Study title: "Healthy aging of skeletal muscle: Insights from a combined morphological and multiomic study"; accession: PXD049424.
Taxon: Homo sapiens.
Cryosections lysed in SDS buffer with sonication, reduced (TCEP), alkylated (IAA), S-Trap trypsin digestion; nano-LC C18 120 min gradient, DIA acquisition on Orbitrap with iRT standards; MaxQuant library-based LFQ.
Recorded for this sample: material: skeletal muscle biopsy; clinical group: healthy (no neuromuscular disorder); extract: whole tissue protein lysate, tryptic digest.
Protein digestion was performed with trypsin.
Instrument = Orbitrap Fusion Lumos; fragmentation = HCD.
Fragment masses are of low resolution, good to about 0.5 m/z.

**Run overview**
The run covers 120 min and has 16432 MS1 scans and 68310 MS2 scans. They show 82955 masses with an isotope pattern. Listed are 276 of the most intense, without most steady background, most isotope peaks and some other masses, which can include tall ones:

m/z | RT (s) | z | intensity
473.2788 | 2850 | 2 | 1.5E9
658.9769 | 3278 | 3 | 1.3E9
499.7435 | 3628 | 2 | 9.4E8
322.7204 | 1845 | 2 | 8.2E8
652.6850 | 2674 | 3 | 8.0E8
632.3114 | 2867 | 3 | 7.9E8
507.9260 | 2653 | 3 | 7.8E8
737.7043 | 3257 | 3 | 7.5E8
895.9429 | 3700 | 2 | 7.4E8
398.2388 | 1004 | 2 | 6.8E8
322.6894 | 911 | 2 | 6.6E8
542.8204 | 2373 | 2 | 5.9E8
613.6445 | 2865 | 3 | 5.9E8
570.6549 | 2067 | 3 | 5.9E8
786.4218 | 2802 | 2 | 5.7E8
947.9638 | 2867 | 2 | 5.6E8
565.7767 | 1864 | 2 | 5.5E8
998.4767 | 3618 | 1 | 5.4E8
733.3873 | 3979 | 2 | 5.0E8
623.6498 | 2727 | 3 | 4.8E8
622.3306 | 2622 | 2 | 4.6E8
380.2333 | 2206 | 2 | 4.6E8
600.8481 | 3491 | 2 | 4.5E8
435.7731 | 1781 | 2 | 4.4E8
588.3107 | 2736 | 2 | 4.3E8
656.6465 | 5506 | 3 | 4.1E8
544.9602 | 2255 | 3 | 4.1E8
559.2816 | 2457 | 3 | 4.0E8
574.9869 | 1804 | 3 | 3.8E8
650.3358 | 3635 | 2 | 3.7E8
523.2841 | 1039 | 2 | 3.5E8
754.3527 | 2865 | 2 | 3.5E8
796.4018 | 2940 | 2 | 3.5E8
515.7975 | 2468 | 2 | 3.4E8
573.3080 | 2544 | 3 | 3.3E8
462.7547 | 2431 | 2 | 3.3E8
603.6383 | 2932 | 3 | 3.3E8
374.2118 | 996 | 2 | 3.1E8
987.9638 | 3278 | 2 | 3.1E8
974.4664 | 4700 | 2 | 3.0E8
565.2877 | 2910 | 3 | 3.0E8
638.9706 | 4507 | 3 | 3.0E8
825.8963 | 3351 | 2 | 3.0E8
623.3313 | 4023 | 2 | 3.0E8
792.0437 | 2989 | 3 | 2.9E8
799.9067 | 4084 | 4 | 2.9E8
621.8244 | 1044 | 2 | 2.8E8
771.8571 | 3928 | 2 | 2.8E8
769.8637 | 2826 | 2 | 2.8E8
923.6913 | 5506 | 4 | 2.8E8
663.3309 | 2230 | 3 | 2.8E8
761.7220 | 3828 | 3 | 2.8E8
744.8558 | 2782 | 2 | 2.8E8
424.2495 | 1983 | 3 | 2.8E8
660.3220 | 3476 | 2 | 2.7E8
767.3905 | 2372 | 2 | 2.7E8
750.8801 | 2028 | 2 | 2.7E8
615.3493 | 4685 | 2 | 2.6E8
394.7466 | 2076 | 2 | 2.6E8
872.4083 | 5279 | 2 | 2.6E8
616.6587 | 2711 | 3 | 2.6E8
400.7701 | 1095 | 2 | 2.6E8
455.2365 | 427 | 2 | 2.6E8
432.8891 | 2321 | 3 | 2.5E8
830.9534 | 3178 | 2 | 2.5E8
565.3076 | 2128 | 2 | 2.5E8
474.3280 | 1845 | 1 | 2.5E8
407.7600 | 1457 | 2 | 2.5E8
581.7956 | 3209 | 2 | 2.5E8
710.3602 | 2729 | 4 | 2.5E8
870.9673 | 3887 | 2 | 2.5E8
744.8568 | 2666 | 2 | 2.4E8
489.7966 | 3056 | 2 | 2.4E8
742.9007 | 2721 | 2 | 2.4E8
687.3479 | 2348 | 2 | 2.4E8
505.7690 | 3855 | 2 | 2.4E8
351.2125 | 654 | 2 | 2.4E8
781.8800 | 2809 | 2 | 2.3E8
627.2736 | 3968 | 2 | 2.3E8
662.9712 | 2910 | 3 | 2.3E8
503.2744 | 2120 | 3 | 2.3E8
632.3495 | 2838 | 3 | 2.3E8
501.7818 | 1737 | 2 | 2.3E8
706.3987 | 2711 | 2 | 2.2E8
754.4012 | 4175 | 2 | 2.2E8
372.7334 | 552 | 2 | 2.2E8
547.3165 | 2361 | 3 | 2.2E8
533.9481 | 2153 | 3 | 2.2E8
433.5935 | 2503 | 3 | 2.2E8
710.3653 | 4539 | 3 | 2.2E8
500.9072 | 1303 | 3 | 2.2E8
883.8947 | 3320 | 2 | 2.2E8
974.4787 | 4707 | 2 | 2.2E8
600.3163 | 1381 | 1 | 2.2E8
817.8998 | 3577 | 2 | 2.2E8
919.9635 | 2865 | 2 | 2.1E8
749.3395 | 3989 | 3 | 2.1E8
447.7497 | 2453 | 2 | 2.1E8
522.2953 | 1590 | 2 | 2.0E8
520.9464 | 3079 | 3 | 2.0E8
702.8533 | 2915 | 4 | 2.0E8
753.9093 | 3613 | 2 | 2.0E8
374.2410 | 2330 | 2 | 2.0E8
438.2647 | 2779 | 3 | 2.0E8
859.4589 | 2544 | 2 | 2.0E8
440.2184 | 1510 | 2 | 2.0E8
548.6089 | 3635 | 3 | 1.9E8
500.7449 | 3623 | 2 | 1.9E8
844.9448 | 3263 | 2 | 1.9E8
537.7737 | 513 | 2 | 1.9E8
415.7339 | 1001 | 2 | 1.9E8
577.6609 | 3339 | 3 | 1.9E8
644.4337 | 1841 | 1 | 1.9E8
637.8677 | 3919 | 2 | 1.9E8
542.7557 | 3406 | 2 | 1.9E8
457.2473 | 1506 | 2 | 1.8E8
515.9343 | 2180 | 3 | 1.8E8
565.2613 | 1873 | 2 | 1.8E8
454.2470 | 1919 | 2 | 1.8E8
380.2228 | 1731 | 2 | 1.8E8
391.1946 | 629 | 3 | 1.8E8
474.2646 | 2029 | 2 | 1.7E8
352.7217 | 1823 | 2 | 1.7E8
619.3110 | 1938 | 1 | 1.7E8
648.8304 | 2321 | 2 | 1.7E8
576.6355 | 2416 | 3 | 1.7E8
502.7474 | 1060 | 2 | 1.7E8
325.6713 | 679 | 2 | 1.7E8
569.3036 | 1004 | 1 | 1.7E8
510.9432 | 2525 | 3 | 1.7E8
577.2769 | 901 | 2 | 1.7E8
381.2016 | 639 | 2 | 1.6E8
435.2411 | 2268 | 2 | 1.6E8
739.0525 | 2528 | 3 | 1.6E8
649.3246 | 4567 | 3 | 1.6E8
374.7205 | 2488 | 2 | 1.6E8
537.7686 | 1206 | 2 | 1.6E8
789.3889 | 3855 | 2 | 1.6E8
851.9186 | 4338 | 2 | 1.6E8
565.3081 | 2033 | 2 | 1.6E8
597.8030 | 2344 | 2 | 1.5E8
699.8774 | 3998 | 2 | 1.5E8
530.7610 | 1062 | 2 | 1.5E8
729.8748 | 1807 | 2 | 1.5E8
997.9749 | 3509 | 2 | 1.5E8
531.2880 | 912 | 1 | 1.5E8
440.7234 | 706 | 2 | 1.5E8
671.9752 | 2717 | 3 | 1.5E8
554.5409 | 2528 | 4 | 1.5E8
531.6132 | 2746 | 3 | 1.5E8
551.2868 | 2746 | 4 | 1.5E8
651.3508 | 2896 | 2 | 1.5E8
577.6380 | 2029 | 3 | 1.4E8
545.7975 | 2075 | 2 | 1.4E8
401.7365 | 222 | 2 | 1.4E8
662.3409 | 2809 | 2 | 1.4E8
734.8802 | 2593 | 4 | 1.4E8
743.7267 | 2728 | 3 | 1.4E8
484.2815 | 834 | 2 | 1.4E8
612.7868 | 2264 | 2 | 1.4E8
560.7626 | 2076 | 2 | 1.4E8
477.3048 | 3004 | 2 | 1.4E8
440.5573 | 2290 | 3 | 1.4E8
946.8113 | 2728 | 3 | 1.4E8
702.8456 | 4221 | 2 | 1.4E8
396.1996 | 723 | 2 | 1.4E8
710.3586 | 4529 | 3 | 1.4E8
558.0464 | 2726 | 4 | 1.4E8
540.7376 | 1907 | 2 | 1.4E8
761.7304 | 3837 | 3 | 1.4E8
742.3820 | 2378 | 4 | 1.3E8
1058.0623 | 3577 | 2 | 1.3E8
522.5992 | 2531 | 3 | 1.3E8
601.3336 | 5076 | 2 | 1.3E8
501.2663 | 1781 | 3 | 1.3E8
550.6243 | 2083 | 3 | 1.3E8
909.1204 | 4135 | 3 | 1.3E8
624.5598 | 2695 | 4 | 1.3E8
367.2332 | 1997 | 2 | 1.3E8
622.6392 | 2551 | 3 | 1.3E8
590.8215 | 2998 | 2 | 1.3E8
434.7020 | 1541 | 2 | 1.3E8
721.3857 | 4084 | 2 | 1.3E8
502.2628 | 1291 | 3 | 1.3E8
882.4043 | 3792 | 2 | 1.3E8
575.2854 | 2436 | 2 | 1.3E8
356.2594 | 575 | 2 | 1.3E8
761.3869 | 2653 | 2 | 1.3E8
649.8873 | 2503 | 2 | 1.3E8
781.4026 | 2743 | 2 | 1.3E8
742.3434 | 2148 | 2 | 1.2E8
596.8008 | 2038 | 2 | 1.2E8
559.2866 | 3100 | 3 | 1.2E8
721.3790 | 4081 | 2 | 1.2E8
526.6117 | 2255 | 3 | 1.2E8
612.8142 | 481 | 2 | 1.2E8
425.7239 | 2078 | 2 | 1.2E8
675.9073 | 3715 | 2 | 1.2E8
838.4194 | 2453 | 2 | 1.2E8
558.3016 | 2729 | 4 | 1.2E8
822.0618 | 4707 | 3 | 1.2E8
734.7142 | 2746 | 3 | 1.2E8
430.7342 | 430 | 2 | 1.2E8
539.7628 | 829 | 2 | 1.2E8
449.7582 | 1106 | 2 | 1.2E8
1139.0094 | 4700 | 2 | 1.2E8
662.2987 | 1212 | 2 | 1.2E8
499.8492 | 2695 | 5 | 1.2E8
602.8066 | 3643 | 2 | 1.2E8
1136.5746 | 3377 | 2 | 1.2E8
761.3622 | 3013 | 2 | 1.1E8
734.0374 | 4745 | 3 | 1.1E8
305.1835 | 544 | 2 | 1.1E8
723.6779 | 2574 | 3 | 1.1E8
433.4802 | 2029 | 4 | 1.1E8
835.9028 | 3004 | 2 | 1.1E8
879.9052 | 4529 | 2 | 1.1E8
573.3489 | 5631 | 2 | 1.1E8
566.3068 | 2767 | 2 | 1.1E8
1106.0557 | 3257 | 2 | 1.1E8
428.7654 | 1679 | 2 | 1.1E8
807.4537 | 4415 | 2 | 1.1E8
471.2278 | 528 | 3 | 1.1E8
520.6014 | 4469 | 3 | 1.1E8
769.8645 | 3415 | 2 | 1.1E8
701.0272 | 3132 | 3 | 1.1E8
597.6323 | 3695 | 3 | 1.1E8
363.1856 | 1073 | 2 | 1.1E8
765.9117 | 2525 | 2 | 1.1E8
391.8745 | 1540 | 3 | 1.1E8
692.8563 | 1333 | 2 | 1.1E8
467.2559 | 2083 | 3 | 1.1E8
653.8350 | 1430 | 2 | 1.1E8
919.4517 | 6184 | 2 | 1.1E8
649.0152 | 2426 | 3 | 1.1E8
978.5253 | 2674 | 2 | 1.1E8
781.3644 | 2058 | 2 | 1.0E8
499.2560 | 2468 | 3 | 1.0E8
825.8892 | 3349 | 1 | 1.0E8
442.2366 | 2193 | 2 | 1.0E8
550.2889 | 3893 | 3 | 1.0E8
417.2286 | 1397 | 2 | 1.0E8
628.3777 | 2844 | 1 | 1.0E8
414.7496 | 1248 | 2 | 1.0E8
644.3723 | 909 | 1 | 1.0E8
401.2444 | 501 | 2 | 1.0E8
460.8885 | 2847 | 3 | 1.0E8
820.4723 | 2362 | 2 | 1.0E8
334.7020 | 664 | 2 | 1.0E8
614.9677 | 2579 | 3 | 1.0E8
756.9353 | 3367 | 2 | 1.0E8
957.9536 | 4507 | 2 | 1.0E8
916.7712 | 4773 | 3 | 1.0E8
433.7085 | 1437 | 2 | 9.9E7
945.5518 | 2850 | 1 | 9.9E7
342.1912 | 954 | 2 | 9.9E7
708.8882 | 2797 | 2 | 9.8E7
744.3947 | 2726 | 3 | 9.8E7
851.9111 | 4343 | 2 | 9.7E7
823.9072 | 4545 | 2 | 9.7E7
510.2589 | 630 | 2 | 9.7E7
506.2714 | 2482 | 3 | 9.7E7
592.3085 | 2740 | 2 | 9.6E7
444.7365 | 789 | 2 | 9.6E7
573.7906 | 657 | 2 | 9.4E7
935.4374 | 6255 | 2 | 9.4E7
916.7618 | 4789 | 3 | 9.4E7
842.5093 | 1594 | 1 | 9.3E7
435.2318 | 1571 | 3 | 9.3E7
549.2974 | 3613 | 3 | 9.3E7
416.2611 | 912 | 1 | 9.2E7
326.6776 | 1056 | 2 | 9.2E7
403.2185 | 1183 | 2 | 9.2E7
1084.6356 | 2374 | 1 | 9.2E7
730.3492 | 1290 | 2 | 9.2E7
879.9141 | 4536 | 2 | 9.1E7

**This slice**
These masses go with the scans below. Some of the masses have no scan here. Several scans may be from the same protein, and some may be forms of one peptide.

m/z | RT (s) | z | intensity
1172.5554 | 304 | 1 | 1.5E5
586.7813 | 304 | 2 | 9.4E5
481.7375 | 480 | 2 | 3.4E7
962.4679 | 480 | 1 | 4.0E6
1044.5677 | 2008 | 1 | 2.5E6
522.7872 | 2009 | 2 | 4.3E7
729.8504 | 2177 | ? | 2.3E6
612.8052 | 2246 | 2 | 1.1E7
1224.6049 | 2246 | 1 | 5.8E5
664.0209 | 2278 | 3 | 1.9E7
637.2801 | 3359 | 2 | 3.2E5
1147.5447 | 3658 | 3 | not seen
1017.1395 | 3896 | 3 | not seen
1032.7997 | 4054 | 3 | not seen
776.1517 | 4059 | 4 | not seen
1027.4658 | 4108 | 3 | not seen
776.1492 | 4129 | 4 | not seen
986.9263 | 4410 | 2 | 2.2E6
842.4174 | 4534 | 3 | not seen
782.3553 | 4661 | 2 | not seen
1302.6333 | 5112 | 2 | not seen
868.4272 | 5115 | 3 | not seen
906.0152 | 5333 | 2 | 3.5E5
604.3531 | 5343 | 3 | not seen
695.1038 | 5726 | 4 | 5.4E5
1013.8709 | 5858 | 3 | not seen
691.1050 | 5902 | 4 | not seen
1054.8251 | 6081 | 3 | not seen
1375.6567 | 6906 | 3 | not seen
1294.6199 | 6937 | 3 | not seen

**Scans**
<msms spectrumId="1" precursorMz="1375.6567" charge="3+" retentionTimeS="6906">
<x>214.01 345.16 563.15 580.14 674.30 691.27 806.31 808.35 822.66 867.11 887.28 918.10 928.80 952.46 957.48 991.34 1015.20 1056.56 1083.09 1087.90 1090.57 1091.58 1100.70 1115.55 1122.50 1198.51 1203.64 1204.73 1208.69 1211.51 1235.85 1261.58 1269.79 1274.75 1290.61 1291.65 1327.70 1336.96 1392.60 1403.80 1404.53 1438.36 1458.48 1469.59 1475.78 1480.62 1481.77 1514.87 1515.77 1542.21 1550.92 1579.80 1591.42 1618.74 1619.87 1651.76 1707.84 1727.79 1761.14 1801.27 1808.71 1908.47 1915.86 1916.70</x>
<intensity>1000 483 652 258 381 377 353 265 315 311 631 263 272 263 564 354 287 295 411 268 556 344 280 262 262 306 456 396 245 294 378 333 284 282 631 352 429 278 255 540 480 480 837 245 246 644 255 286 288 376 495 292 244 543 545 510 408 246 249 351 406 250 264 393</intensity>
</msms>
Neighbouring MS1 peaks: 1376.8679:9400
Labelled peaks: {"y_3 +PTK": 345.16, "y_8": 957.48, "y_9 +V": 1056.56, "y_10 +F": 1203.64, "y_11 +S": 1290.61, "y_12 +L": 1403.80, "y_15 +GSA": 1618.74, "y_23^2": 1235.85, "y_25^2 +MA": 1336.96, "y_27^2 +DQ": 1458.48, "y_28^2 +I": 1514.87, "y_32^2": 1707.84, "y_34^2 +SD": 1808.71, "y_36^2 +SQ": 1915.86, "b_5-17": 580.14, "b_7-17": 808.35, "b_20-18^2 or b_20-17^2": 1087.90, "y_10 iso1": 1204.73, "y_11 iso1": 1291.65, "y_15 iso1": 1619.87}
What it could be:
#1 FM[+15.9949]SQSDISNAIDQMAHIGQTTLTGSALSFVSQYFSPTK (90%)

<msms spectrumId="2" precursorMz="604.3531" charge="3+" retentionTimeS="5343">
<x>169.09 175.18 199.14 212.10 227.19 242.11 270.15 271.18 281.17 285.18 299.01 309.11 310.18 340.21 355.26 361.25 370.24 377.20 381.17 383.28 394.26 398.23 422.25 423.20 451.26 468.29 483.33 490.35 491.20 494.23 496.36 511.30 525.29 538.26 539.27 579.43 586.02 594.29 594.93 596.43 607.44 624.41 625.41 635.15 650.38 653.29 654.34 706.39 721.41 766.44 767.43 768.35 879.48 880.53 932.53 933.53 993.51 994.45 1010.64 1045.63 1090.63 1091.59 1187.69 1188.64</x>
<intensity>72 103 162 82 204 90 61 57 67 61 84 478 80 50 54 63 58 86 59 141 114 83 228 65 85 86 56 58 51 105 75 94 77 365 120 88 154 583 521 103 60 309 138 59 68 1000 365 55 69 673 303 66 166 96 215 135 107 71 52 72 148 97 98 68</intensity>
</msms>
Labelled peaks: {"y_1 +R": 175.18, "y_3 +YL": 451.26, "y_4 +S": 538.26, "y_5 +D": 653.29, "y_6 +I": 766.44, "y_7 +I": 879.48, "y_8 +N": 993.51, "y_9 +P": 1090.63, "y_10 +P": 1187.69, "y_10^2": 594.29, "b_2 +LL": 227.19, "b_3 +L": 340.21, "b_4 +Q": 468.29, "b_5 +G": 525.29, "b_6 +V": 624.41, "b_7 +P": 721.41, "b_9 +PN": 932.53, "b_10 +I": 1045.63, "b_6-17": 607.44, "a_2": 199.14, "a_6": 596.43, "y_4 iso1": 539.27, "b_6 iso1": 625.41, "y_5 iso1": 654.34, "y_6 iso1": 767.43, "y_7 iso1": 880.53, "b_9 iso1": 933.53, "y_8 iso1": 994.45, "y_9 iso1": 1091.59, "y_10 iso1": 1188.64}
What it could be:
#1 LLLQGVPPNIIDSYLR (99%)

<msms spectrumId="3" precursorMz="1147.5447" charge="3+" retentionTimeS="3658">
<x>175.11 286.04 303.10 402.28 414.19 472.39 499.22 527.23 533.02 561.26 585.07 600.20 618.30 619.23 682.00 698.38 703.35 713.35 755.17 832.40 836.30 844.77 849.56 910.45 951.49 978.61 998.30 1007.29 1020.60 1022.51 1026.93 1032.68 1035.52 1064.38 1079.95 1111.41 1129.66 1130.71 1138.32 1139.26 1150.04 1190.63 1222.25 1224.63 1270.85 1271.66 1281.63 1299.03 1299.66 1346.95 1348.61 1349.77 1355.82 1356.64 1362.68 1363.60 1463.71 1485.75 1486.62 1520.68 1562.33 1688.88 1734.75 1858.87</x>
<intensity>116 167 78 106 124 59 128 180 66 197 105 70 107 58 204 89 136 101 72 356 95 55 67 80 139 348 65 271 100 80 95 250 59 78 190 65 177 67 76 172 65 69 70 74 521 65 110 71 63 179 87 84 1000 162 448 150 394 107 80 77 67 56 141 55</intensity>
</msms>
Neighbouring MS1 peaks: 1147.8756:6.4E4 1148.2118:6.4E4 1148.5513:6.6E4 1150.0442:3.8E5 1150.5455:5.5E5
Labelled peaks: {"y_1 +R": 175.11, "y_2 +K": 303.10, "y_3 +V": 402.28, "y_7": 836.30, "y_8 +D": 951.49, "y_9 +I": 1064.38, "y_9^2": 533.02, "y_12 +P[+15.9949]GQ": 1362.68, "y_12^2": 682.00, "y_13 +T": 1463.71, "y_14 +G": 1520.68, "y_16 +PA": 1688.88, "y_18 +P[+15.9949]G": 1858.87, "y_19^2 +P": 978.61, "y_20^2 +G": 1007.29, "y_24^2": 1222.25, "y_25^2 +P": 1270.85, "y_26^2 +G": 1299.03, "y_27^2 +P[+15.9949]": 1355.82, "y_32^2": 1562.33, "y_33^3 +P[+15.9949]": 1079.95, "b_6": 561.26, "b_12": 1111.41, "b_16": 1485.75, "b_7-18": 600.20, "b_8-18": 713.35, "b_19-18": 1734.75, "a_8": 703.35, "b_7 or y_5": 618.30, "y_12 iso1": 1363.60, "b_16 iso1": 1486.62}
What it could be:
#1 GFP[+15.9949]GDAGLP[+15.9949]GPP[+15.9949]GFLGPP[+15.9949]GPAGTP[+15.9949]GQIDCDTDVKR (35%)

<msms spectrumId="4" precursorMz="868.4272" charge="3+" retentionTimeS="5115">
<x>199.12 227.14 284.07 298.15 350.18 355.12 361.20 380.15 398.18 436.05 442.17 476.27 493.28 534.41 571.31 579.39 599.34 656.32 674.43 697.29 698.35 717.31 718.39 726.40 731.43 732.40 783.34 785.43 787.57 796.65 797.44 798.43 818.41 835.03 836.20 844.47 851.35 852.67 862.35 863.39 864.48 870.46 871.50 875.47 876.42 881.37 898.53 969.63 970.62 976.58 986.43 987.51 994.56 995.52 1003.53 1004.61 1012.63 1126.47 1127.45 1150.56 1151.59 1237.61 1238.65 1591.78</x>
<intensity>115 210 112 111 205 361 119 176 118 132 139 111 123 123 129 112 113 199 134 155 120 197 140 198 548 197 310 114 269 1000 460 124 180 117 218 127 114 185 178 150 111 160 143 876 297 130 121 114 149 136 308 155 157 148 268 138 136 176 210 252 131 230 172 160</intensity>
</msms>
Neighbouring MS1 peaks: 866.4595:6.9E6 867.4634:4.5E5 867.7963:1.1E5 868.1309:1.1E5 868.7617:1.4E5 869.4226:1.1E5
Labelled peaks: {"y_3 +TLK": 361.20, "y_4 +D": 476.27, "y_7 +PSA": 731.43, "y_8 +S": 818.41, "y_9 +G": 875.47, "y_10 +Q": 1003.53, "y_11 +F": 1150.56, "y_12 +S": 1237.61, "y_15 +PEQ": 1591.78, "y_15^2": 796.65, "b_3 +YSF": 398.18, "b_5 +WL": 697.29, "b_8 +TTI": 1012.63, "y_10-17": 986.43, "y_15-18^2": 787.57, "b_3-18": 380.15, "b_7-18": 881.37, "b_8-18": 994.56, "b_17-18^2": 976.58, "y_7 iso1": 732.40, "y_9 iso1": 876.42, "y_10-17 iso1": 987.51, "y_10 iso1": 1004.61, "y_11 iso1": 1151.59}
What it could be:
#1 YSFWLTTIPEQSFQGSPSADTLK (99%)

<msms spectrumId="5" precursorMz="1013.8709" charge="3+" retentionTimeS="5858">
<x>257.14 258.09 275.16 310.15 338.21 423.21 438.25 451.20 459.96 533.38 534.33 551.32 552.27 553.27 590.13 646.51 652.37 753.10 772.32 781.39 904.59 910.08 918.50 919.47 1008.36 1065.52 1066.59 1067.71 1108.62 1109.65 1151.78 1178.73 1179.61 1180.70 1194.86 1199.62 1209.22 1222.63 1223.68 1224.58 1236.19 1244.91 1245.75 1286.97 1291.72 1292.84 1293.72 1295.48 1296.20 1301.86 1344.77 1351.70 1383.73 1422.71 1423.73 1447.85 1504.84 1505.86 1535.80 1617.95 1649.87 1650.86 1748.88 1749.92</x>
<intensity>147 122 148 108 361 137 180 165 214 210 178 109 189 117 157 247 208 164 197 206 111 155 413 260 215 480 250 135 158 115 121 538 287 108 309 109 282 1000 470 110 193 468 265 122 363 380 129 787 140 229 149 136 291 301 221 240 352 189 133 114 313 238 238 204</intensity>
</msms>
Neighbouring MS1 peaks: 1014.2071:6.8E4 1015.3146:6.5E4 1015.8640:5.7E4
Labelled peaks: {"y_2 +QK": 275.16, "y_3 +Y": 438.25, "y_4 +L": 551.32, "y_5 +T": 652.37, "y_6 +E": 781.39, "y_7 +H": 918.50, "y_7^2": 459.96, "y_8 +F": 1065.52, "y_9 +L": 1178.73, "y_10 +I": 1291.72, "y_10^2": 646.51, "y_12 +GV": 1447.85, "y_13 +G": 1504.84, "y_13^2": 753.10, "y_14 +I": 1617.95, "y_20^2": 1151.78, "y_21^2 +D": 1209.22, "y_22^2 +A": 1244.91, "y_23^2 +T": 1295.48, "y_24^2 +L": 1351.70, "b_3 +[-17.0265]-QLL": 338.21, "b_5 +LT": 552.27, "b_10": 1108.62, "b_11 +N": 1222.63, "b_13 +PC": 1422.71, "b_14 +I": 1535.80, "b_16 +GG": 1649.87, "b_17 +V": 1748.88, "b_22^2": 1194.86, "b_24^2 +TL": 1301.86, "y_2-18": 257.14, "b_24-18^2": 1292.84, "a_3": 310.15, "y_8^2 or y_4-18": 533.38, "y_7 iso1": 919.47, "y_8 iso1": 1066.59, "b_10 iso1": 1109.65, "y_9 iso1": 1179.61, "b_11 iso1": 1223.68, "b_13 iso1": 1423.73, "y_13 iso1": 1505.86, "b_16 iso1": 1650.86, "b_17 iso1": 1749.92}
What it could be:
#1 [-17.0265]-QLLLTADDRVNPCIGGVILFHETLYQK (90%)

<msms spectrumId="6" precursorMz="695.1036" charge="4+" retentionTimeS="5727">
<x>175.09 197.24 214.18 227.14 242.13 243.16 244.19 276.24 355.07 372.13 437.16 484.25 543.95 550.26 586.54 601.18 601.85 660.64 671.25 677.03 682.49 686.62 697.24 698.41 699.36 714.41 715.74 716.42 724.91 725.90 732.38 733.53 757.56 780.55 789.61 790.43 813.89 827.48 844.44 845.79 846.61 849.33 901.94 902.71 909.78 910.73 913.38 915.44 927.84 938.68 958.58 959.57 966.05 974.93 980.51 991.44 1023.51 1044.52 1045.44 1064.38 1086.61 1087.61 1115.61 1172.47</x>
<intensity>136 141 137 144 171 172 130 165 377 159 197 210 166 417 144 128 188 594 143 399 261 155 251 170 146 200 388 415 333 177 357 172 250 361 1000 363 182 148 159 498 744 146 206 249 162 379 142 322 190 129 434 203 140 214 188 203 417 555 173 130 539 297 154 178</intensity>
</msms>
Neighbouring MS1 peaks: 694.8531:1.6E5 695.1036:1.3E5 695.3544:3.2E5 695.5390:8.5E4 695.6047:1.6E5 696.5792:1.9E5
Labelled peaks: {"y_1 +R": 175.09, "y_3 +FD": 437.16, "y_4 +L": 550.26, "y_5 +M[+15.9949]": 697.24, "y_6 +F": 844.44, "y_7 +A": 915.44, "y_8 +E": 1044.52, "y_9 +K": 1172.47, "y_10^2 +F": 660.64, "y_11^2 +E": 724.91, "y_12^2 +E": 789.61, "y_14^2 +QI": 909.78, "y_15^2 +E": 974.93, "y_16^3 +P": 682.49, "b_2 +IK": 242.13, "b_3 +I": 355.07, "b_4 +E": 484.25, "b_6 +FT": 732.38, "b_8 +PE": 958.58, "b_9 +Q": 1086.61, "b_9^2": 543.95, "b_6-18": 714.41, "a_2": 214.18, "y_13^2 or y_20^3": 845.79, "b_6 iso1": 733.53, "b_8 iso1": 959.57, "y_8 iso1": 1045.44, "b_9 iso1": 1087.61}
What it could be:
#1 IKIEFTPEQIEEFKEAFM[+15.9949]LFDR selected as M+1 (85%)

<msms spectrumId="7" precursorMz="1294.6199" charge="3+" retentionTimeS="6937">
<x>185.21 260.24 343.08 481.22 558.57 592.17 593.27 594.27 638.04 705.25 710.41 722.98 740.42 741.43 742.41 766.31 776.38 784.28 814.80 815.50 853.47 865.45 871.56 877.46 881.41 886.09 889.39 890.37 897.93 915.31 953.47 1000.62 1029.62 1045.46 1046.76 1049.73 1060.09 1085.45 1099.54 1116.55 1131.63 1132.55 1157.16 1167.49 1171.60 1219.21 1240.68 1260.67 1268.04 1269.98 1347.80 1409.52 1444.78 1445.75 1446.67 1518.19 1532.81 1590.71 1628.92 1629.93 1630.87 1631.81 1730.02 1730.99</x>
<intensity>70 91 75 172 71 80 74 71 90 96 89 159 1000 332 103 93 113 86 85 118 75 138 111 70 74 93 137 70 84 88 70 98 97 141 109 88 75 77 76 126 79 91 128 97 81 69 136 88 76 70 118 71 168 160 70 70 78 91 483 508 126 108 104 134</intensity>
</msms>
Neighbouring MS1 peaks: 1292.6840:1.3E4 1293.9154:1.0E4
Labelled peaks: {"y_2 +LK": 260.24, "y_7": 740.42, "y_8 +I": 853.47, "y_9 +F": 1000.62, "y_10 +M": 1131.63, "y_11 +E": 1260.67, "y_12 +S": 1347.80, "y_13 +P": 1444.78, "y_13^2": 722.98, "y_15 +PS": 1628.92, "y_16 +T": 1730.02, "y_16^2": 865.45, "b_6": 784.28, "b_8 +NF": 1045.46, "b_9 +A": 1116.55, "b_23^2": 1268.04, "b_6-18": 766.31, "b_7-17": 881.41, "b_9-17": 1099.54, "b_14-17": 1590.71, "y_7 iso1": 741.43, "y_13 iso1": 1445.75, "y_15 iso1": 1629.93, "y_16 iso1": 1730.99}
What it could be:
#1 MLDNFYNFASSFAVSQAQMTPSPSEMFIPANVVLK (90%)

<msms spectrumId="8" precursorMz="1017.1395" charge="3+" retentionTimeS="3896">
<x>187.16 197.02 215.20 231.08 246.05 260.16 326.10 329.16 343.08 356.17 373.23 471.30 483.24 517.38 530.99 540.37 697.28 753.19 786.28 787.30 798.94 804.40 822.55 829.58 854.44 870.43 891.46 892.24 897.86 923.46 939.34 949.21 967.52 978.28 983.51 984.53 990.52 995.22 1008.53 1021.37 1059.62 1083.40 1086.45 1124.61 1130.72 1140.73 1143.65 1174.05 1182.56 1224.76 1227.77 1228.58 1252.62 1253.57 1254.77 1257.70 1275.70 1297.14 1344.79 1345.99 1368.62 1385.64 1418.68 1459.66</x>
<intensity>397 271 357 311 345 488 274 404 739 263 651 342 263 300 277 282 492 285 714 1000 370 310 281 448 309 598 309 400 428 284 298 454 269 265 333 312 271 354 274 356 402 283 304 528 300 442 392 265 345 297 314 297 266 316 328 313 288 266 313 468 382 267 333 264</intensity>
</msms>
Labelled peaks: {"y_2 +VK": 246.05, "y_7": 870.43, "y_8 +I": 983.51, "y_9 +C": 1086.45, "y_10 +G": 1143.65, "y_11 +N": 1257.70, "y_12 +S": 1344.79, "y_13 +D": 1459.66, "b_2 +LT": 215.20, "b_11": 1275.70, "b_3-18": 326.10, "a_2": 187.16, "b_2-18 or y_3^2": 197.02}
What it could be:
#1 LTEDEVEKLM[+15.9949]AGQEDSNGCINYEAFVK selected as M+1 (85%)

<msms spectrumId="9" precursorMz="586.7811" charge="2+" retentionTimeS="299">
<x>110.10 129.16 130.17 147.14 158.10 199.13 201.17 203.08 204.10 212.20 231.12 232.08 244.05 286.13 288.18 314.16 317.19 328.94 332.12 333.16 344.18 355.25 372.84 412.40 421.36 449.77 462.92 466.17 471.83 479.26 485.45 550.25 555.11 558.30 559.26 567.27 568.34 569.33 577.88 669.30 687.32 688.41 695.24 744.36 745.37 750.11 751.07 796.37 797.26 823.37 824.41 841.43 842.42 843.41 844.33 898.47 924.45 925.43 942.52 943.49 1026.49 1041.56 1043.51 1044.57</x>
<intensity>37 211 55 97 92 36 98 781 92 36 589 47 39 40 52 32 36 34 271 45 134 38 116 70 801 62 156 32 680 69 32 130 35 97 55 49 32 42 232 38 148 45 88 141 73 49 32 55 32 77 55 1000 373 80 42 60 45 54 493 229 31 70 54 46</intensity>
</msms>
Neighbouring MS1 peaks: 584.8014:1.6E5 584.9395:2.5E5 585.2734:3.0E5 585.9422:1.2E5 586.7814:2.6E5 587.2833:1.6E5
Labelled peaks: {"y_1 +K": 147.14, "y_4 +CTQ": 479.26, "y_5 +A": 550.25, "y_6 +H": 687.32, "y_6^2": 344.18, "y_7 +G": 744.36, "y_7^2": 372.84, "y_8 +P": 841.43, "y_8^2": 421.36, "y_9 +T": 942.52, "y_9^2": 471.83, "y_10 +V": 1041.56, "b_2 +MV": 231.12, "b_3 +T": 332.12, "b_9": 898.47, "b_10 +Q": 1026.49, "y_1-18": 129.16, "y_6-18": 669.30, "y_8-18": 823.37, "y_9-18": 924.45, "y_9-17": 925.43, "y_9-18^2": 462.92, "b_3-18": 314.16, "a_2": 203.08, "precursor-18^2": 577.88, "immonium H": 110.10, "y_6 iso1": 688.41, "y_7 iso1": 745.37, "y_8 iso1": 842.42, "y_9 iso1": 943.49}
What it could be:
#1 MVTPGHACTQK (90%)

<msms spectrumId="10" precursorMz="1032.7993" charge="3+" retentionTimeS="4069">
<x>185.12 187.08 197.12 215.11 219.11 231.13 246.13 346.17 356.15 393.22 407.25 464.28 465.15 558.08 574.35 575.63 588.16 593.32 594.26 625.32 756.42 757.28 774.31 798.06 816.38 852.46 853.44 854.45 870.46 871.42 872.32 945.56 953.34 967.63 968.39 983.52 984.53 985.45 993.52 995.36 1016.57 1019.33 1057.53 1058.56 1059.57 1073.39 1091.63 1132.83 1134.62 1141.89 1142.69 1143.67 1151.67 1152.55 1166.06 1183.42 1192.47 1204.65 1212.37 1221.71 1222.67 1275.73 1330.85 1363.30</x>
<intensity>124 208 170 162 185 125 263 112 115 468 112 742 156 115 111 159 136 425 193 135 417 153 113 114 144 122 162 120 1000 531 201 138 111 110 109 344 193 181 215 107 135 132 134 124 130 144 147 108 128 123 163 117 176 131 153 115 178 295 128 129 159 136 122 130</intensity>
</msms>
Labelled peaks: {"y_2 +VK": 246.13, "y_3 +F": 393.22, "y_4 +A": 464.28, "y_5 +E": 593.32, "y_6 +Y": 756.42, "y_7 +N": 870.46, "y_8 +I": 983.52, "y_9 +C[+47.9847]": 1134.62, "y_26^3": 995.36, "b_2 +LT": 215.11, "b_5 +EDE": 588.16, "b_7 +VE": 816.38, "b_10 +KLM[+15.9949]": 1204.65, "b_11 +A": 1275.73, "b_17^2": 953.34, "y_7-18": 852.46, "a_2": 187.08, "b_2-18 or y_3^2": 197.12, "b_9 or b_19^2": 1057.53, "y_4 iso1": 465.15, "y_5 iso1": 594.26, "y_6 iso1": 757.28, "y_7 iso1": 871.42, "y_8 iso1": 984.53}
What it could be:
#1 LTEDEVEKLM[+15.9949]AGQEDSNGC[+47.9847]INYEAFVK (35%)

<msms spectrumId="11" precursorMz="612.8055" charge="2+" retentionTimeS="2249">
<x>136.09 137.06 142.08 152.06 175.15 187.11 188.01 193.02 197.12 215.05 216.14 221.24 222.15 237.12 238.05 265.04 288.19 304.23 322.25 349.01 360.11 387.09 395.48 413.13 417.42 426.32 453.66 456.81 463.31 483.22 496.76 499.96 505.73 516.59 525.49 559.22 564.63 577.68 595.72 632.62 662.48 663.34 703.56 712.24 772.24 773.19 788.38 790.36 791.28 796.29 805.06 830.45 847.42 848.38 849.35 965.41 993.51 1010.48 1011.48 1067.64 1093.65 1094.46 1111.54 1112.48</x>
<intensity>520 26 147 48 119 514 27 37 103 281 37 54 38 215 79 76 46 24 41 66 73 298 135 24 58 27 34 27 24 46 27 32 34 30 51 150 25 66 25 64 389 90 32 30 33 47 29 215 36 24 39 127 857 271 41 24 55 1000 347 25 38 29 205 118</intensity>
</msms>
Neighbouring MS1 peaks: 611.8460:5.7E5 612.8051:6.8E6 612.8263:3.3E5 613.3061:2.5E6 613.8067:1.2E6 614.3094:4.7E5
Labelled peaks: {"y_1 +R": 175.15, "y_2 +L": 288.19, "y_5 +GDV": 559.22, "y_6 +C": 662.48, "y_7 +Q": 790.36, "y_8 +G": 847.42, "y_9 +Y": 1010.48, "y_9^2": 505.73, "y_10 +T": 1111.54, "b_2 +IT": 215.05, "y_8-17": 830.45, "y_9-17": 993.51, "b_2-18": 197.12, "b_3-18": 360.11, "a_2": 187.11, "immonium Y": 136.09, "y_6 iso1": 663.34, "y_7 iso1": 791.28, "y_8 iso1": 848.38, "y_9 iso1": 1011.48, "y_10 iso1": 1112.48}
What it could be:
#1 ITYGQCGDVLR (90%)

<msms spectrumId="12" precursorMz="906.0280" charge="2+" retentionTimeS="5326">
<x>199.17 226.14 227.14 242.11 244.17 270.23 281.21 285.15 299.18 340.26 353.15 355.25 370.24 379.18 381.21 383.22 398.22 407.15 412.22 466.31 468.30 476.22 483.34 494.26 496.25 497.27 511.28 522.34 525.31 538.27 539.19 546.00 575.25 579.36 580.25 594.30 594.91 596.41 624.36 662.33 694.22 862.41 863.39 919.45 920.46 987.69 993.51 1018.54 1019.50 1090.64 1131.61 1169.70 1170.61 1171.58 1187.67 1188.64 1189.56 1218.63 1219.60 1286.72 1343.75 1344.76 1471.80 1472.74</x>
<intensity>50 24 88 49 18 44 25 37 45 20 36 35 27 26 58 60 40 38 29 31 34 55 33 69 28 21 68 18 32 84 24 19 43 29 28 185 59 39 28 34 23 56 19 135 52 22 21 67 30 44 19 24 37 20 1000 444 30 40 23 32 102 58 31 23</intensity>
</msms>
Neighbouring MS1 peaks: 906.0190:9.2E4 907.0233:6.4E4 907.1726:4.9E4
The same neutral mass as scan 2, in a different charge state and at about the same time. The peaks in common include scan 2's b_4, b_5, b_6, y_4, y_8, y_9, y_10 and y_10^2.
Labelled peaks: {"y_4": 538.27, "y_8": 993.51, "y_9 +P": 1090.64, "y_10 +P": 1187.67, "y_10^2": 594.30, "y_11 +V": 1286.72, "y_12 +G": 1343.75, "y_13 +Q": 1471.80, "b_2 +LL": 227.14, "b_3 +L": 340.26, "b_4 +Q": 468.30, "b_5 +G": 525.31, "b_6 +V": 624.36, "y_2-18": 270.23, "y_7-17": 862.41, "y_10-18": 1169.70, "y_10-17": 1170.61, "a_2": 199.17, "a_6": 596.41, "y_4 iso1": 539.19, "y_7-17 iso1": 863.39, "y_10-17 iso1": 1171.58, "y_10 iso1": 1188.64, "y_12 iso1": 1344.76, "y_13 iso1": 1472.74}
What it could be:
#1 LLLQGVPPNIIDSYLR (99%)

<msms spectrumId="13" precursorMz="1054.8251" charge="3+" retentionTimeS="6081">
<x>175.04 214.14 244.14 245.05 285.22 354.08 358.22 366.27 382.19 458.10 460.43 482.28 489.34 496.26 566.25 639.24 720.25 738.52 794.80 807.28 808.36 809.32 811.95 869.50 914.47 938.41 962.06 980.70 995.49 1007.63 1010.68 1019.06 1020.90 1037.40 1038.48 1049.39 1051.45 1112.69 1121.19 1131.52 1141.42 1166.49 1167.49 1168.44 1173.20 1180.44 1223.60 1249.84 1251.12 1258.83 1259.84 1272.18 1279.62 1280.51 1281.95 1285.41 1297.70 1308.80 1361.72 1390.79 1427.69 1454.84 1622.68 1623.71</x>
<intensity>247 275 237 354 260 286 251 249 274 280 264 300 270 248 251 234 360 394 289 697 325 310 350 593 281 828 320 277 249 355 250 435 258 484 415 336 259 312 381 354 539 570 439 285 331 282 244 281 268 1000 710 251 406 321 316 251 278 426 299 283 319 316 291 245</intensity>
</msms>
Labelled peaks: {"y_1 +R": 175.04, "y_6": 720.25, "y_7 +S": 807.28, "y_8 +M": 938.41, "y_9 +V": 1037.40, "y_10 +E": 1166.49, "y_11 +L": 1279.62, "b_2 +FP": 245.05, "b_3 +L": 358.22, "b_19^2": 1112.69, "y_2-18": 214.14, "y_7 iso1": 808.36, "y_10 iso1": 1167.49, "y_11 iso1": 1280.51}
What it could be:
#1 FPLYNLGFGHNVDFNFLEVMSMENNGR selected as M+1 (55%)
#2 FPLYN[+0.9840]LGFGHNVDFNFLEVMSMENNGR (15%)
#3 FPLYNLGFGHN[+0.9840]VDFNFLEVMSMENNGR (15%)

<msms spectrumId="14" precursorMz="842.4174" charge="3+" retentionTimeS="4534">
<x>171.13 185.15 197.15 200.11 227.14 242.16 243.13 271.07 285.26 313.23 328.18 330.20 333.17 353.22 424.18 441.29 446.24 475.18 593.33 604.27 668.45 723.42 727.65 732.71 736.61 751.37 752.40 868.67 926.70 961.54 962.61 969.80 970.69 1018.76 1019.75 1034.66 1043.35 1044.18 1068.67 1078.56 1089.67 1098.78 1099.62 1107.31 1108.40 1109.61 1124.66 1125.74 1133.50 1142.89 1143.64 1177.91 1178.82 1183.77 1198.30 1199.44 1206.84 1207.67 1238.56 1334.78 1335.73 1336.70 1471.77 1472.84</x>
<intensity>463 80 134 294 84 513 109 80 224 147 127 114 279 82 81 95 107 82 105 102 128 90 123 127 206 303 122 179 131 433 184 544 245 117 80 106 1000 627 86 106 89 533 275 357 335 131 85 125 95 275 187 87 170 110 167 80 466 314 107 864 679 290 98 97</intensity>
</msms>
Labelled peaks: {"y_3 +GEK": 333.17, "y_4 +I": 446.24, "y_5 +F": 593.33, "y_7 +GT": 751.37, "y_9 +PL": 961.54, "y_12 +PEF": 1334.78, "y_13 +H": 1471.77, "y_13^2": 736.61, "y_15^2 +TY": 868.67, "y_17^2 +SD": 969.80, "y_18^2 +F": 1043.35, "y_19^2 +Q": 1107.31, "y_20^2 +A": 1142.89, "y_22^2 +GA": 1206.84, "b_2 +IG": 171.13, "b_3 +A": 242.16, "b_4 +A": 313.23, "b_5 +Q": 441.29, "b_21^2": 1125.74, "b_5-17": 424.18, "y_7 iso1": 752.40, "y_9 iso1": 962.61, "y_12 iso1": 1335.73, "y_13 iso1": 1472.84}
What it could be:
#1 IGAAQFSDTYHPEFPLGTFIGEK (99%)

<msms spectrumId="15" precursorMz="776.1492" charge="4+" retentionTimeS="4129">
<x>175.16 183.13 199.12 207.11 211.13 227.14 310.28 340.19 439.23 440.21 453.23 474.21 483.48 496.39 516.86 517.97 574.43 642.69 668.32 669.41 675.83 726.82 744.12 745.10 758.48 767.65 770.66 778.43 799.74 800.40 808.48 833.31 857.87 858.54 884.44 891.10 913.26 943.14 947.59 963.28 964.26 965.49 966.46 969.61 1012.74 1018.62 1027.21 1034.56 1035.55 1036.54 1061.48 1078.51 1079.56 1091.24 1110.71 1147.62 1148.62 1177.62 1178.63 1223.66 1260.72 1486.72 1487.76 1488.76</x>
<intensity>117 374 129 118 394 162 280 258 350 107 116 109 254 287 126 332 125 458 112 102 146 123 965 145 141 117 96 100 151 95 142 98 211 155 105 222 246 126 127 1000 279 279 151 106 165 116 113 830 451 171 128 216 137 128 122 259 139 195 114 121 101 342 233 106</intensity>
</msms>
Labelled peaks: {"y_1 +R": 175.16, "y_5": 668.32, "y_9": 1034.56, "y_9^2": 517.97, "y_10 +L": 1147.62, "y_10^2": 574.43, "y_11 +I": 1260.72, "y_15^2": 857.87, "y_17^2 +PI": 963.28, "y_17^3": 642.69, "y_18^2 +V": 1012.74, "b_9": 965.49, "b_10 +I": 1078.51, "b_11 +V": 1177.62, "b_14^2 +PIV": 744.12, "b_10-17": 1061.48, "a_2": 207.11, "y_14^2 or b_15^2": 808.48, "y_13 or b_14": 1486.72, "b_9 iso1": 966.46, "y_9 iso1": 1035.55, "b_10 iso1": 1079.56, "y_10 iso1": 1148.62, "b_11 iso1": 1178.63}
What it could be:
#1 YASICQQNGIVPIVEPEILPD[-18.0106]GDHDLKR (20%)
#2 YASICQQNGIVPIVEPEILPDGD[-18.0106]HDLKR (15%)

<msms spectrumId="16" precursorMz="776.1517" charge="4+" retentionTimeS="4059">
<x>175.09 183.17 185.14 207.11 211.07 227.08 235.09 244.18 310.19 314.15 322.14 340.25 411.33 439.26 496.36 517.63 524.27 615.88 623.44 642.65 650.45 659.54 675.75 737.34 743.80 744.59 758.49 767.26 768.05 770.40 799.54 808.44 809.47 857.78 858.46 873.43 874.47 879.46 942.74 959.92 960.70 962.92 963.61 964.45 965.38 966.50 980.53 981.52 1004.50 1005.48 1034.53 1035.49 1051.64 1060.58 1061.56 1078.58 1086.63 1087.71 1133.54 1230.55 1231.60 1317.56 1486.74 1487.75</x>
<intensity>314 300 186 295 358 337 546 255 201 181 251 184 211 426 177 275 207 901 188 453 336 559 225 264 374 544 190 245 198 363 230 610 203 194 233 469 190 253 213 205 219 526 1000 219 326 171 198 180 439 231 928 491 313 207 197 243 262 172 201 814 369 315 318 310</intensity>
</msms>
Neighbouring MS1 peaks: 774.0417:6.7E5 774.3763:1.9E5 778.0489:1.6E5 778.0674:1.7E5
Labelled peaks: {"y_1 +R": 175.09, "y_5": 650.45, "y_9^2": 517.63, "y_15^2": 857.78, "y_17^2 +PI": 962.92, "y_17^3": 642.65, "y_21^3": 770.40, "y_27^3": 980.53, "b_2 +YA": 235.09, "b_3 +S": 322.14, "b_9": 965.38, "b_10 +I": 1078.58, "b_14^2": 743.80, "a_2": 207.11, "b_15-18^2 or y_14-18^2": 799.54, "y_14^2 or b_15^2": 808.44, "y_9 or b_19^2": 1034.53, "y_13 or b_14": 1486.74, "b_9 iso1": 966.50}
What it could be:
#1 YASICQQNGIVPIVEPEILPDGDHD[-18.0106]LKR (25%)
#2 YASICQQNGIVPIVEPEILPDGD[-18.0106]HDLKR (5%)

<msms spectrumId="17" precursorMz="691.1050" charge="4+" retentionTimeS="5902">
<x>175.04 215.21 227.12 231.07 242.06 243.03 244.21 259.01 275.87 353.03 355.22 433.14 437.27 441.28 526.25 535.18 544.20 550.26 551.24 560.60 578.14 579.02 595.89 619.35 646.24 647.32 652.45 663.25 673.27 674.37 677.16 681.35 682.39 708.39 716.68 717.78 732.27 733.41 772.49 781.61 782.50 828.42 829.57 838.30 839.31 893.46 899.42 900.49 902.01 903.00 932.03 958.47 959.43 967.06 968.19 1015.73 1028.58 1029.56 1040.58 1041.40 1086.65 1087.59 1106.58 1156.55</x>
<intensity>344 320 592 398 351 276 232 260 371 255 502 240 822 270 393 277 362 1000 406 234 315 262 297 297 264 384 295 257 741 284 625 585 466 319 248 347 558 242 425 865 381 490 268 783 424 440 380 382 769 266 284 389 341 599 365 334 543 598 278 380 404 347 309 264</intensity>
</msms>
Labelled peaks: {"y_1 +R": 175.04, "y_3 +FD": 437.27, "y_4 +L": 550.26, "y_5 +M": 681.35, "y_6 +F": 828.42, "y_7 +A": 899.42, "y_8 +E": 1028.58, "y_9 +K": 1156.55, "y_10^2 +F": 652.45, "y_11^2 +E": 716.68, "y_12^2 +E": 781.61, "y_13^2 +I": 838.30, "y_14^2 +Q": 902.01, "y_16^3 +PE": 677.16, "b_2 +IK": 242.06, "b_3 +I": 355.22, "b_8": 958.47, "b_9 +Q": 1086.65, "b_17^2": 1040.58, "y_5-18": 663.25, "y_4 iso1": 551.24, "b_9 iso1": 1087.59}
What it could be:
#1 IKIEFTPEQIEEFKEAFMLFDR selected as M+1 (90%)

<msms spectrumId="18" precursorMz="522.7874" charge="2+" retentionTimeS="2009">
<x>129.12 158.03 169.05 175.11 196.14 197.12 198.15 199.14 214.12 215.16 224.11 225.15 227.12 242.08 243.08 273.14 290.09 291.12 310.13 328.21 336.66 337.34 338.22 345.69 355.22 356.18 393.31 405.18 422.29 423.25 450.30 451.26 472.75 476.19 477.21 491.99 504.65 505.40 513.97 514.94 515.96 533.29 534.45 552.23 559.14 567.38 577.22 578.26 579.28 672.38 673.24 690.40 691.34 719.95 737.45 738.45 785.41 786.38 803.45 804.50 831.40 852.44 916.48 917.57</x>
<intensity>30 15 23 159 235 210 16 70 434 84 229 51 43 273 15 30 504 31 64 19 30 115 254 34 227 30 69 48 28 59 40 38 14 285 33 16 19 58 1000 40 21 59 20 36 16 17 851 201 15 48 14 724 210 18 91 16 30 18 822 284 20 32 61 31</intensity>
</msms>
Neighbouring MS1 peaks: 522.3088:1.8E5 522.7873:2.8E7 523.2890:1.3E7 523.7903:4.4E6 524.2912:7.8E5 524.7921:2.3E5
Labelled peaks: {"y_1 +R": 175.11, "y_2 +D": 290.09, "y_3 +D": 405.18, "y_4 +A": 476.19, "y_5 +T": 577.22, "y_6 +L": 690.40, "y_6^2": 345.69, "y_7 +L": 803.45, "y_8 +L": 916.48, "b_2 +QL": 242.08, "b_3 +L": 355.22, "y_2-17": 273.14, "y_6-18": 672.38, "y_7-18": 785.41, "b_2-18": 224.11, "b_3-17": 338.22, "b_4-18": 450.30, "b_5-17": 552.23, "b_7-18": 737.45, "b_8-18": 852.44, "a_2": 214.12, "b_3-18 or y_6-17^2": 337.34, "precursor-18^2": 513.97, "b_3 iso1": 356.18, "y_4 iso1": 477.21, "y_5 iso1": 578.26, "y_6 iso1": 691.34, "y_7 iso1": 804.50, "y_8 iso1": 917.57}
What it could be:
#1 QLLLTADDR (99%)

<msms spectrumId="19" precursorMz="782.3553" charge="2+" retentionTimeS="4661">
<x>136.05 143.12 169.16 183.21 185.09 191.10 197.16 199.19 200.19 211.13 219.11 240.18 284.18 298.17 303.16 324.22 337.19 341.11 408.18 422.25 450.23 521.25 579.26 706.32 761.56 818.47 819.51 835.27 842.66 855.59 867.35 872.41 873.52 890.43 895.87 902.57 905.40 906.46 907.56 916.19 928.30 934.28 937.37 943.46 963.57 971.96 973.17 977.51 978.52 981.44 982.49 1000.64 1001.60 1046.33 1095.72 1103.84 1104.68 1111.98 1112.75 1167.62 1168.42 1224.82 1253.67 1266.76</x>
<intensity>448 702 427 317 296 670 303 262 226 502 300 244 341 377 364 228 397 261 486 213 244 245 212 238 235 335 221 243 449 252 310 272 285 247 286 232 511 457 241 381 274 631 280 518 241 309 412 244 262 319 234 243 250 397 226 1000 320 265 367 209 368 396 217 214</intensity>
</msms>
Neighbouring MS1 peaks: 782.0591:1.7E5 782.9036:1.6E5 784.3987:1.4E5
Labelled peaks: none made
What it could be: not identified

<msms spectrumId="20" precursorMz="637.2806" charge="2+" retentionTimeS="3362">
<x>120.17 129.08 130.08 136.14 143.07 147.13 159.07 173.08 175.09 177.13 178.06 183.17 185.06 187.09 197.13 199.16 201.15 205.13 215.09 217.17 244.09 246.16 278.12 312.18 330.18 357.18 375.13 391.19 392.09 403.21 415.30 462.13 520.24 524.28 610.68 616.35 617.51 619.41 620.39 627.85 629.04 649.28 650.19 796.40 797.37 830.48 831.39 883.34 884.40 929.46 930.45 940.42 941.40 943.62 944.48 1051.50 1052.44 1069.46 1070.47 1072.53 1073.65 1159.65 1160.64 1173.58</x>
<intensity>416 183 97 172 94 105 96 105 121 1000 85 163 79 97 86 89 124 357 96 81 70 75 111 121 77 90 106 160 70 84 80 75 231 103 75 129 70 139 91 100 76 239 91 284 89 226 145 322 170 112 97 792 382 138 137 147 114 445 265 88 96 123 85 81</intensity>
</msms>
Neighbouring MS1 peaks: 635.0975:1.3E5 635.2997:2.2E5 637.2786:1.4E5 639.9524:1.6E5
Labelled peaks: {"y_1 +R": 175.09, "y_2 +C": 278.12, "y_4 +EL": 520.24, "y_5 +E": 649.28, "y_6 +F": 796.40, "y_8 +GS": 940.42, "y_9 +E": 1069.46, "b_2 +GF": 205.13, "y_9-18": 1051.50, "b_2-18": 187.09, "a_2": 177.13, "b_4 or y_3": 391.19, "y_7 or b_8": 883.34, "immonium F": 120.17, "y_5 iso1": 650.19, "y_6 iso1": 797.37, "y_8 iso1": 941.40, "y_9 iso1": 1070.47}
What it could be:
#1 GFEGSFEELCR (90%)

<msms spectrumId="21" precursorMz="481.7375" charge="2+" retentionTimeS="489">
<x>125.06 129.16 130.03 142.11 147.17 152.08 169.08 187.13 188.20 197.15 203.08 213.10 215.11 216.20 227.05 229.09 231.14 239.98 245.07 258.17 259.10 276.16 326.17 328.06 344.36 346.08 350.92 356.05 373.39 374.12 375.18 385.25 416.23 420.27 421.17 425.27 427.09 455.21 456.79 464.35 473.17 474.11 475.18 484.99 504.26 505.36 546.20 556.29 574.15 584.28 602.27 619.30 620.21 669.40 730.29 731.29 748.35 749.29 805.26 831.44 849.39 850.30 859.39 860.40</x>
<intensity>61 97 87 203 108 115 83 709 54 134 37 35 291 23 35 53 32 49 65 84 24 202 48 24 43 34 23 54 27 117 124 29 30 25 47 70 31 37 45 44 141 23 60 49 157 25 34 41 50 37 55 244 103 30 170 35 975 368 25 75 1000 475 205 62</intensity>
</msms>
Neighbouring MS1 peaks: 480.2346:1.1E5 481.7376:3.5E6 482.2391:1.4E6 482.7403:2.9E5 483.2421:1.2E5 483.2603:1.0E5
Labelled peaks: {"y_1 +K": 147.17, "y_2 +E": 276.16, "y_3 +V": 375.18, "y_4 +E": 504.26, "y_5 +D": 619.30, "y_6 +E": 748.35, "y_7 +T": 849.39, "b_2 +LT": 215.11, "y_1-18": 129.16, "y_2-18": 258.17, "y_5-17": 602.27, "y_6-18": 730.29, "y_7-18": 831.44, "b_2-18": 197.15, "b_3-18": 326.17, "b_6-18": 669.40, "a_2": 187.13, "y_4 iso1": 505.36, "y_5 iso1": 620.21, "y_6 iso1": 749.29, "y_7 iso1": 850.30}
What it could be:
#1 LTEDEVEK (99%)

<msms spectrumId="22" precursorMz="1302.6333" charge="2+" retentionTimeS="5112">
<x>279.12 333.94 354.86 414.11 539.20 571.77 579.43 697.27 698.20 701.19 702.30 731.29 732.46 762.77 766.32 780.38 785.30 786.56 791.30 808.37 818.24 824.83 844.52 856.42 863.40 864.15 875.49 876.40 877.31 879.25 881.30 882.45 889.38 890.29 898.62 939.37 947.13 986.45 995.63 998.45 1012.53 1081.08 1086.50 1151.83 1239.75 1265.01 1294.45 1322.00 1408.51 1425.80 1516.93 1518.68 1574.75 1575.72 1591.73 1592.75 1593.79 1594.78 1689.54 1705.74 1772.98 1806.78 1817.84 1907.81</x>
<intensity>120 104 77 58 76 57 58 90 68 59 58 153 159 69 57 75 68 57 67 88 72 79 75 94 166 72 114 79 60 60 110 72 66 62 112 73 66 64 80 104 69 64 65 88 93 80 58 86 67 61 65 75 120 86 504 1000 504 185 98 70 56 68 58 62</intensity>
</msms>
Against scan 4, this peptide measures about 0.99 Da heavier. The peaks in common include scan 4's b_5, b_8, y_7, y_8 and y_9.
Labelled peaks: {"y_7": 731.29, "y_8 +S": 818.24, "y_9 +G": 875.49, "y_11 +FQ[+0.9840]": 1151.83, "y_15": 1592.75, "y_16 +I": 1705.74, "y_17 +T": 1806.78, "y_18 +T": 1907.81, "b_5": 697.27, "b_8 +TTI": 1012.53, "y_10-18": 986.45, "y_15-18": 1574.75, "y_16-18^2": 844.52, "b_6-18": 780.38, "b_7-18": 881.30, "a_12": 1425.80, "y_9 iso1": 876.40, "b_7-18 iso1": 882.45, "y_15-18 iso1": 1575.72, "y_15 iso1": 1593.79}
What it could be:
#1 YSFWLTTIPEQSFQ[+0.9840]GSPSADTLK (60%)
#2 YSFWLTTIPEQ[+0.9840]SFQGSPSADTLK (15%)

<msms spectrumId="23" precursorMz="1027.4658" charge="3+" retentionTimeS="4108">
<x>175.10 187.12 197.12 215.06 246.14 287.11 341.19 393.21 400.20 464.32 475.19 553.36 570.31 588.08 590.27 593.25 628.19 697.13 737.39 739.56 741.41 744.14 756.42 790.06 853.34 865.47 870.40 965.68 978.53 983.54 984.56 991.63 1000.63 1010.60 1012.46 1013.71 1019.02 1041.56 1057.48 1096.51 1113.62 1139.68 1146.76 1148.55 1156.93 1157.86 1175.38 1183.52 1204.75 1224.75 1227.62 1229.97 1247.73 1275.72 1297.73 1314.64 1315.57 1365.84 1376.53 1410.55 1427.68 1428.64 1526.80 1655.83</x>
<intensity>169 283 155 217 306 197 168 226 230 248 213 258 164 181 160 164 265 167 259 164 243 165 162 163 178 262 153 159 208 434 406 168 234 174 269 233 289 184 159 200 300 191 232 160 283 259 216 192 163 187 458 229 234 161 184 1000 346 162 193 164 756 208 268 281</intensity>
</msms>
Labelled peaks: {"y_2 +VK": 246.14, "y_3 +F": 393.21, "y_4 +A": 464.32, "y_5 +E": 593.25, "y_6 +Y": 756.42, "y_7 +N": 870.40, "y_8 +I": 983.54, "y_10 +GC[+31.9898]": 1175.38, "y_12 +SN": 1376.53, "y_18^2": 1012.46, "b_2 +LT": 215.06, "b_9": 1057.48, "b_10 +M[+15.9949]": 1204.75, "b_11 +A": 1275.72, "y_13-18^2": 737.39, "b_5-18": 570.31, "b_12-18": 1314.64, "a_2": 187.12, "b_2-18 or y_3^2": 197.12, "b_15^2 or y_7-17": 853.34, "b_12-18 iso1": 1315.57}
What it could be:
#1 LTEDEVEKLM[+15.9949]AGQEDSNGC[+31.9898]INYEAFVK (40%)

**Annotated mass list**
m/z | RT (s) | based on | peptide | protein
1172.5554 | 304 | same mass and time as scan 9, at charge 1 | MVTPGHACTQK | ALDOA
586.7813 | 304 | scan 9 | MVTPGHACTQK | ALDOA
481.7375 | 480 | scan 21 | LTEDEVEK | MYL3
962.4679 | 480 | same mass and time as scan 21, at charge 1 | LTEDEVEK | MYL3
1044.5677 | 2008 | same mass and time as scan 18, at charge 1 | QLLLTADDR | ALDOA
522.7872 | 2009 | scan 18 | QLLLTADDR | ALDOA
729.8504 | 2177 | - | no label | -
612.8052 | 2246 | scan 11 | ITYGQCGDVLR | MYL3 (or a close relative)
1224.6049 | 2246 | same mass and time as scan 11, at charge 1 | ITYGQCGDVLR | MYL3 (or a close relative)
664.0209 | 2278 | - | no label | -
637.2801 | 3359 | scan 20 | GFEGSFEELCR | ACSL1
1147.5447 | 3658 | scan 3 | GFP[+15.9949]GDAGLP[+15.9949]GPP[+15.9949]GFLGPP[+15.9949]GPAGTP[+15.9949]GQIDCDTDVKR (only a guess) | COL4A2, if the peptide is right
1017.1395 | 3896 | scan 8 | LTEDEVEKLM[+15.9949]AGQEDSNGCINYEAFVK selected as M+1 | MYL3
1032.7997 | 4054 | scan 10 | LTEDEVEKLM[+15.9949]AGQEDSNGC[+47.9847]INYEAFVK (only a guess) | MYL3, if the peptide is right
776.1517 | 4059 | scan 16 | YASICQQNGIVPIVEPEILPDGDHD[-18.0106]LKR (only a guess) | ALDOA (or a close relative), if the peptide is right
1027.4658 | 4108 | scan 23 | LTEDEVEKLM[+15.9949]AGQEDSNGC[+31.9898]INYEAFVK (only a guess) | MYL3, if the peptide is right
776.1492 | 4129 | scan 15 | YASICQQNGIVPIVEPEILPD[-18.0106]GDHDLKR (only a guess) | ALDOA (or a close relative), if the peptide is right
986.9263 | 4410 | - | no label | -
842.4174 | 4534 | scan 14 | IGAAQFSDTYHPEFPLGTFIGEK | COL6A6
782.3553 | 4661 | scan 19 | no label | -
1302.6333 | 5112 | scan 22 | YSFWLTTIPEQSFQ[+0.9840]GSPSADTLK (uncertain) | COL4A2, if the peptide is right
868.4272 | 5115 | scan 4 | YSFWLTTIPEQSFQGSPSADTLK | COL4A2
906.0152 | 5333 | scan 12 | LLLQGVPPNIIDSYLR | MYBPC1
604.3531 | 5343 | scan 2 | LLLQGVPPNIIDSYLR | MYBPC1
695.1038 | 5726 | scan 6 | IKIEFTPEQIEEFKEAFM[+15.9949]LFDR selected as M+1 | MYL3
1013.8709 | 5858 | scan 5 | [-17.0265]-QLLLTADDRVNPCIGGVILFHETLYQK | ALDOA
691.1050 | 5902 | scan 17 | IKIEFTPEQIEEFKEAFMLFDR selected as M+1 | MYL3
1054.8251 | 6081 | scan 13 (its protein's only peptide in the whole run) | FPLYNLGFGHNVDFNFLEVMSMENNGR selected as M+1 (modification uncertain) | ITIH1 (rests on one peptide)
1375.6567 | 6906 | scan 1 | FM[+15.9949]SQSDISNAIDQMAHIGQTTLTGSALSFVSQYFSPTK | COL6A6
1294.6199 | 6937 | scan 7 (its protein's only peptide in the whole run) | MLDNFYNFASSFAVSQAQMTPSPSEMFIPANVVLK | HIKESHI (rests on one peptide)

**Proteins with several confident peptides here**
- Scans 1 and 14: 2 peptides of Collagen alpha-6(VI) chain (COL6A6, A6NMZ7). These scans cover residues 679-716 and 1039-1061 of its 2263 residues.
- Scans 5, 9 and 18: 3 peptides of Fructose-bisphosphate aldolase A (ALDOA, P04075). These scans cover residues 61-87 and 233-243 of its 364 residues. Scans 15 and 16 may belong here too.
- Scans 6, 8, 11, 17 and 21: 4 peptides of Myosin light chain 3 (MYL3, P08590). These scans cover residues 42-63, 71-81 and 164-190 of its 195 residues. 1 of the peptides could also come from a close relative. Scans 10 and 23 may belong here too.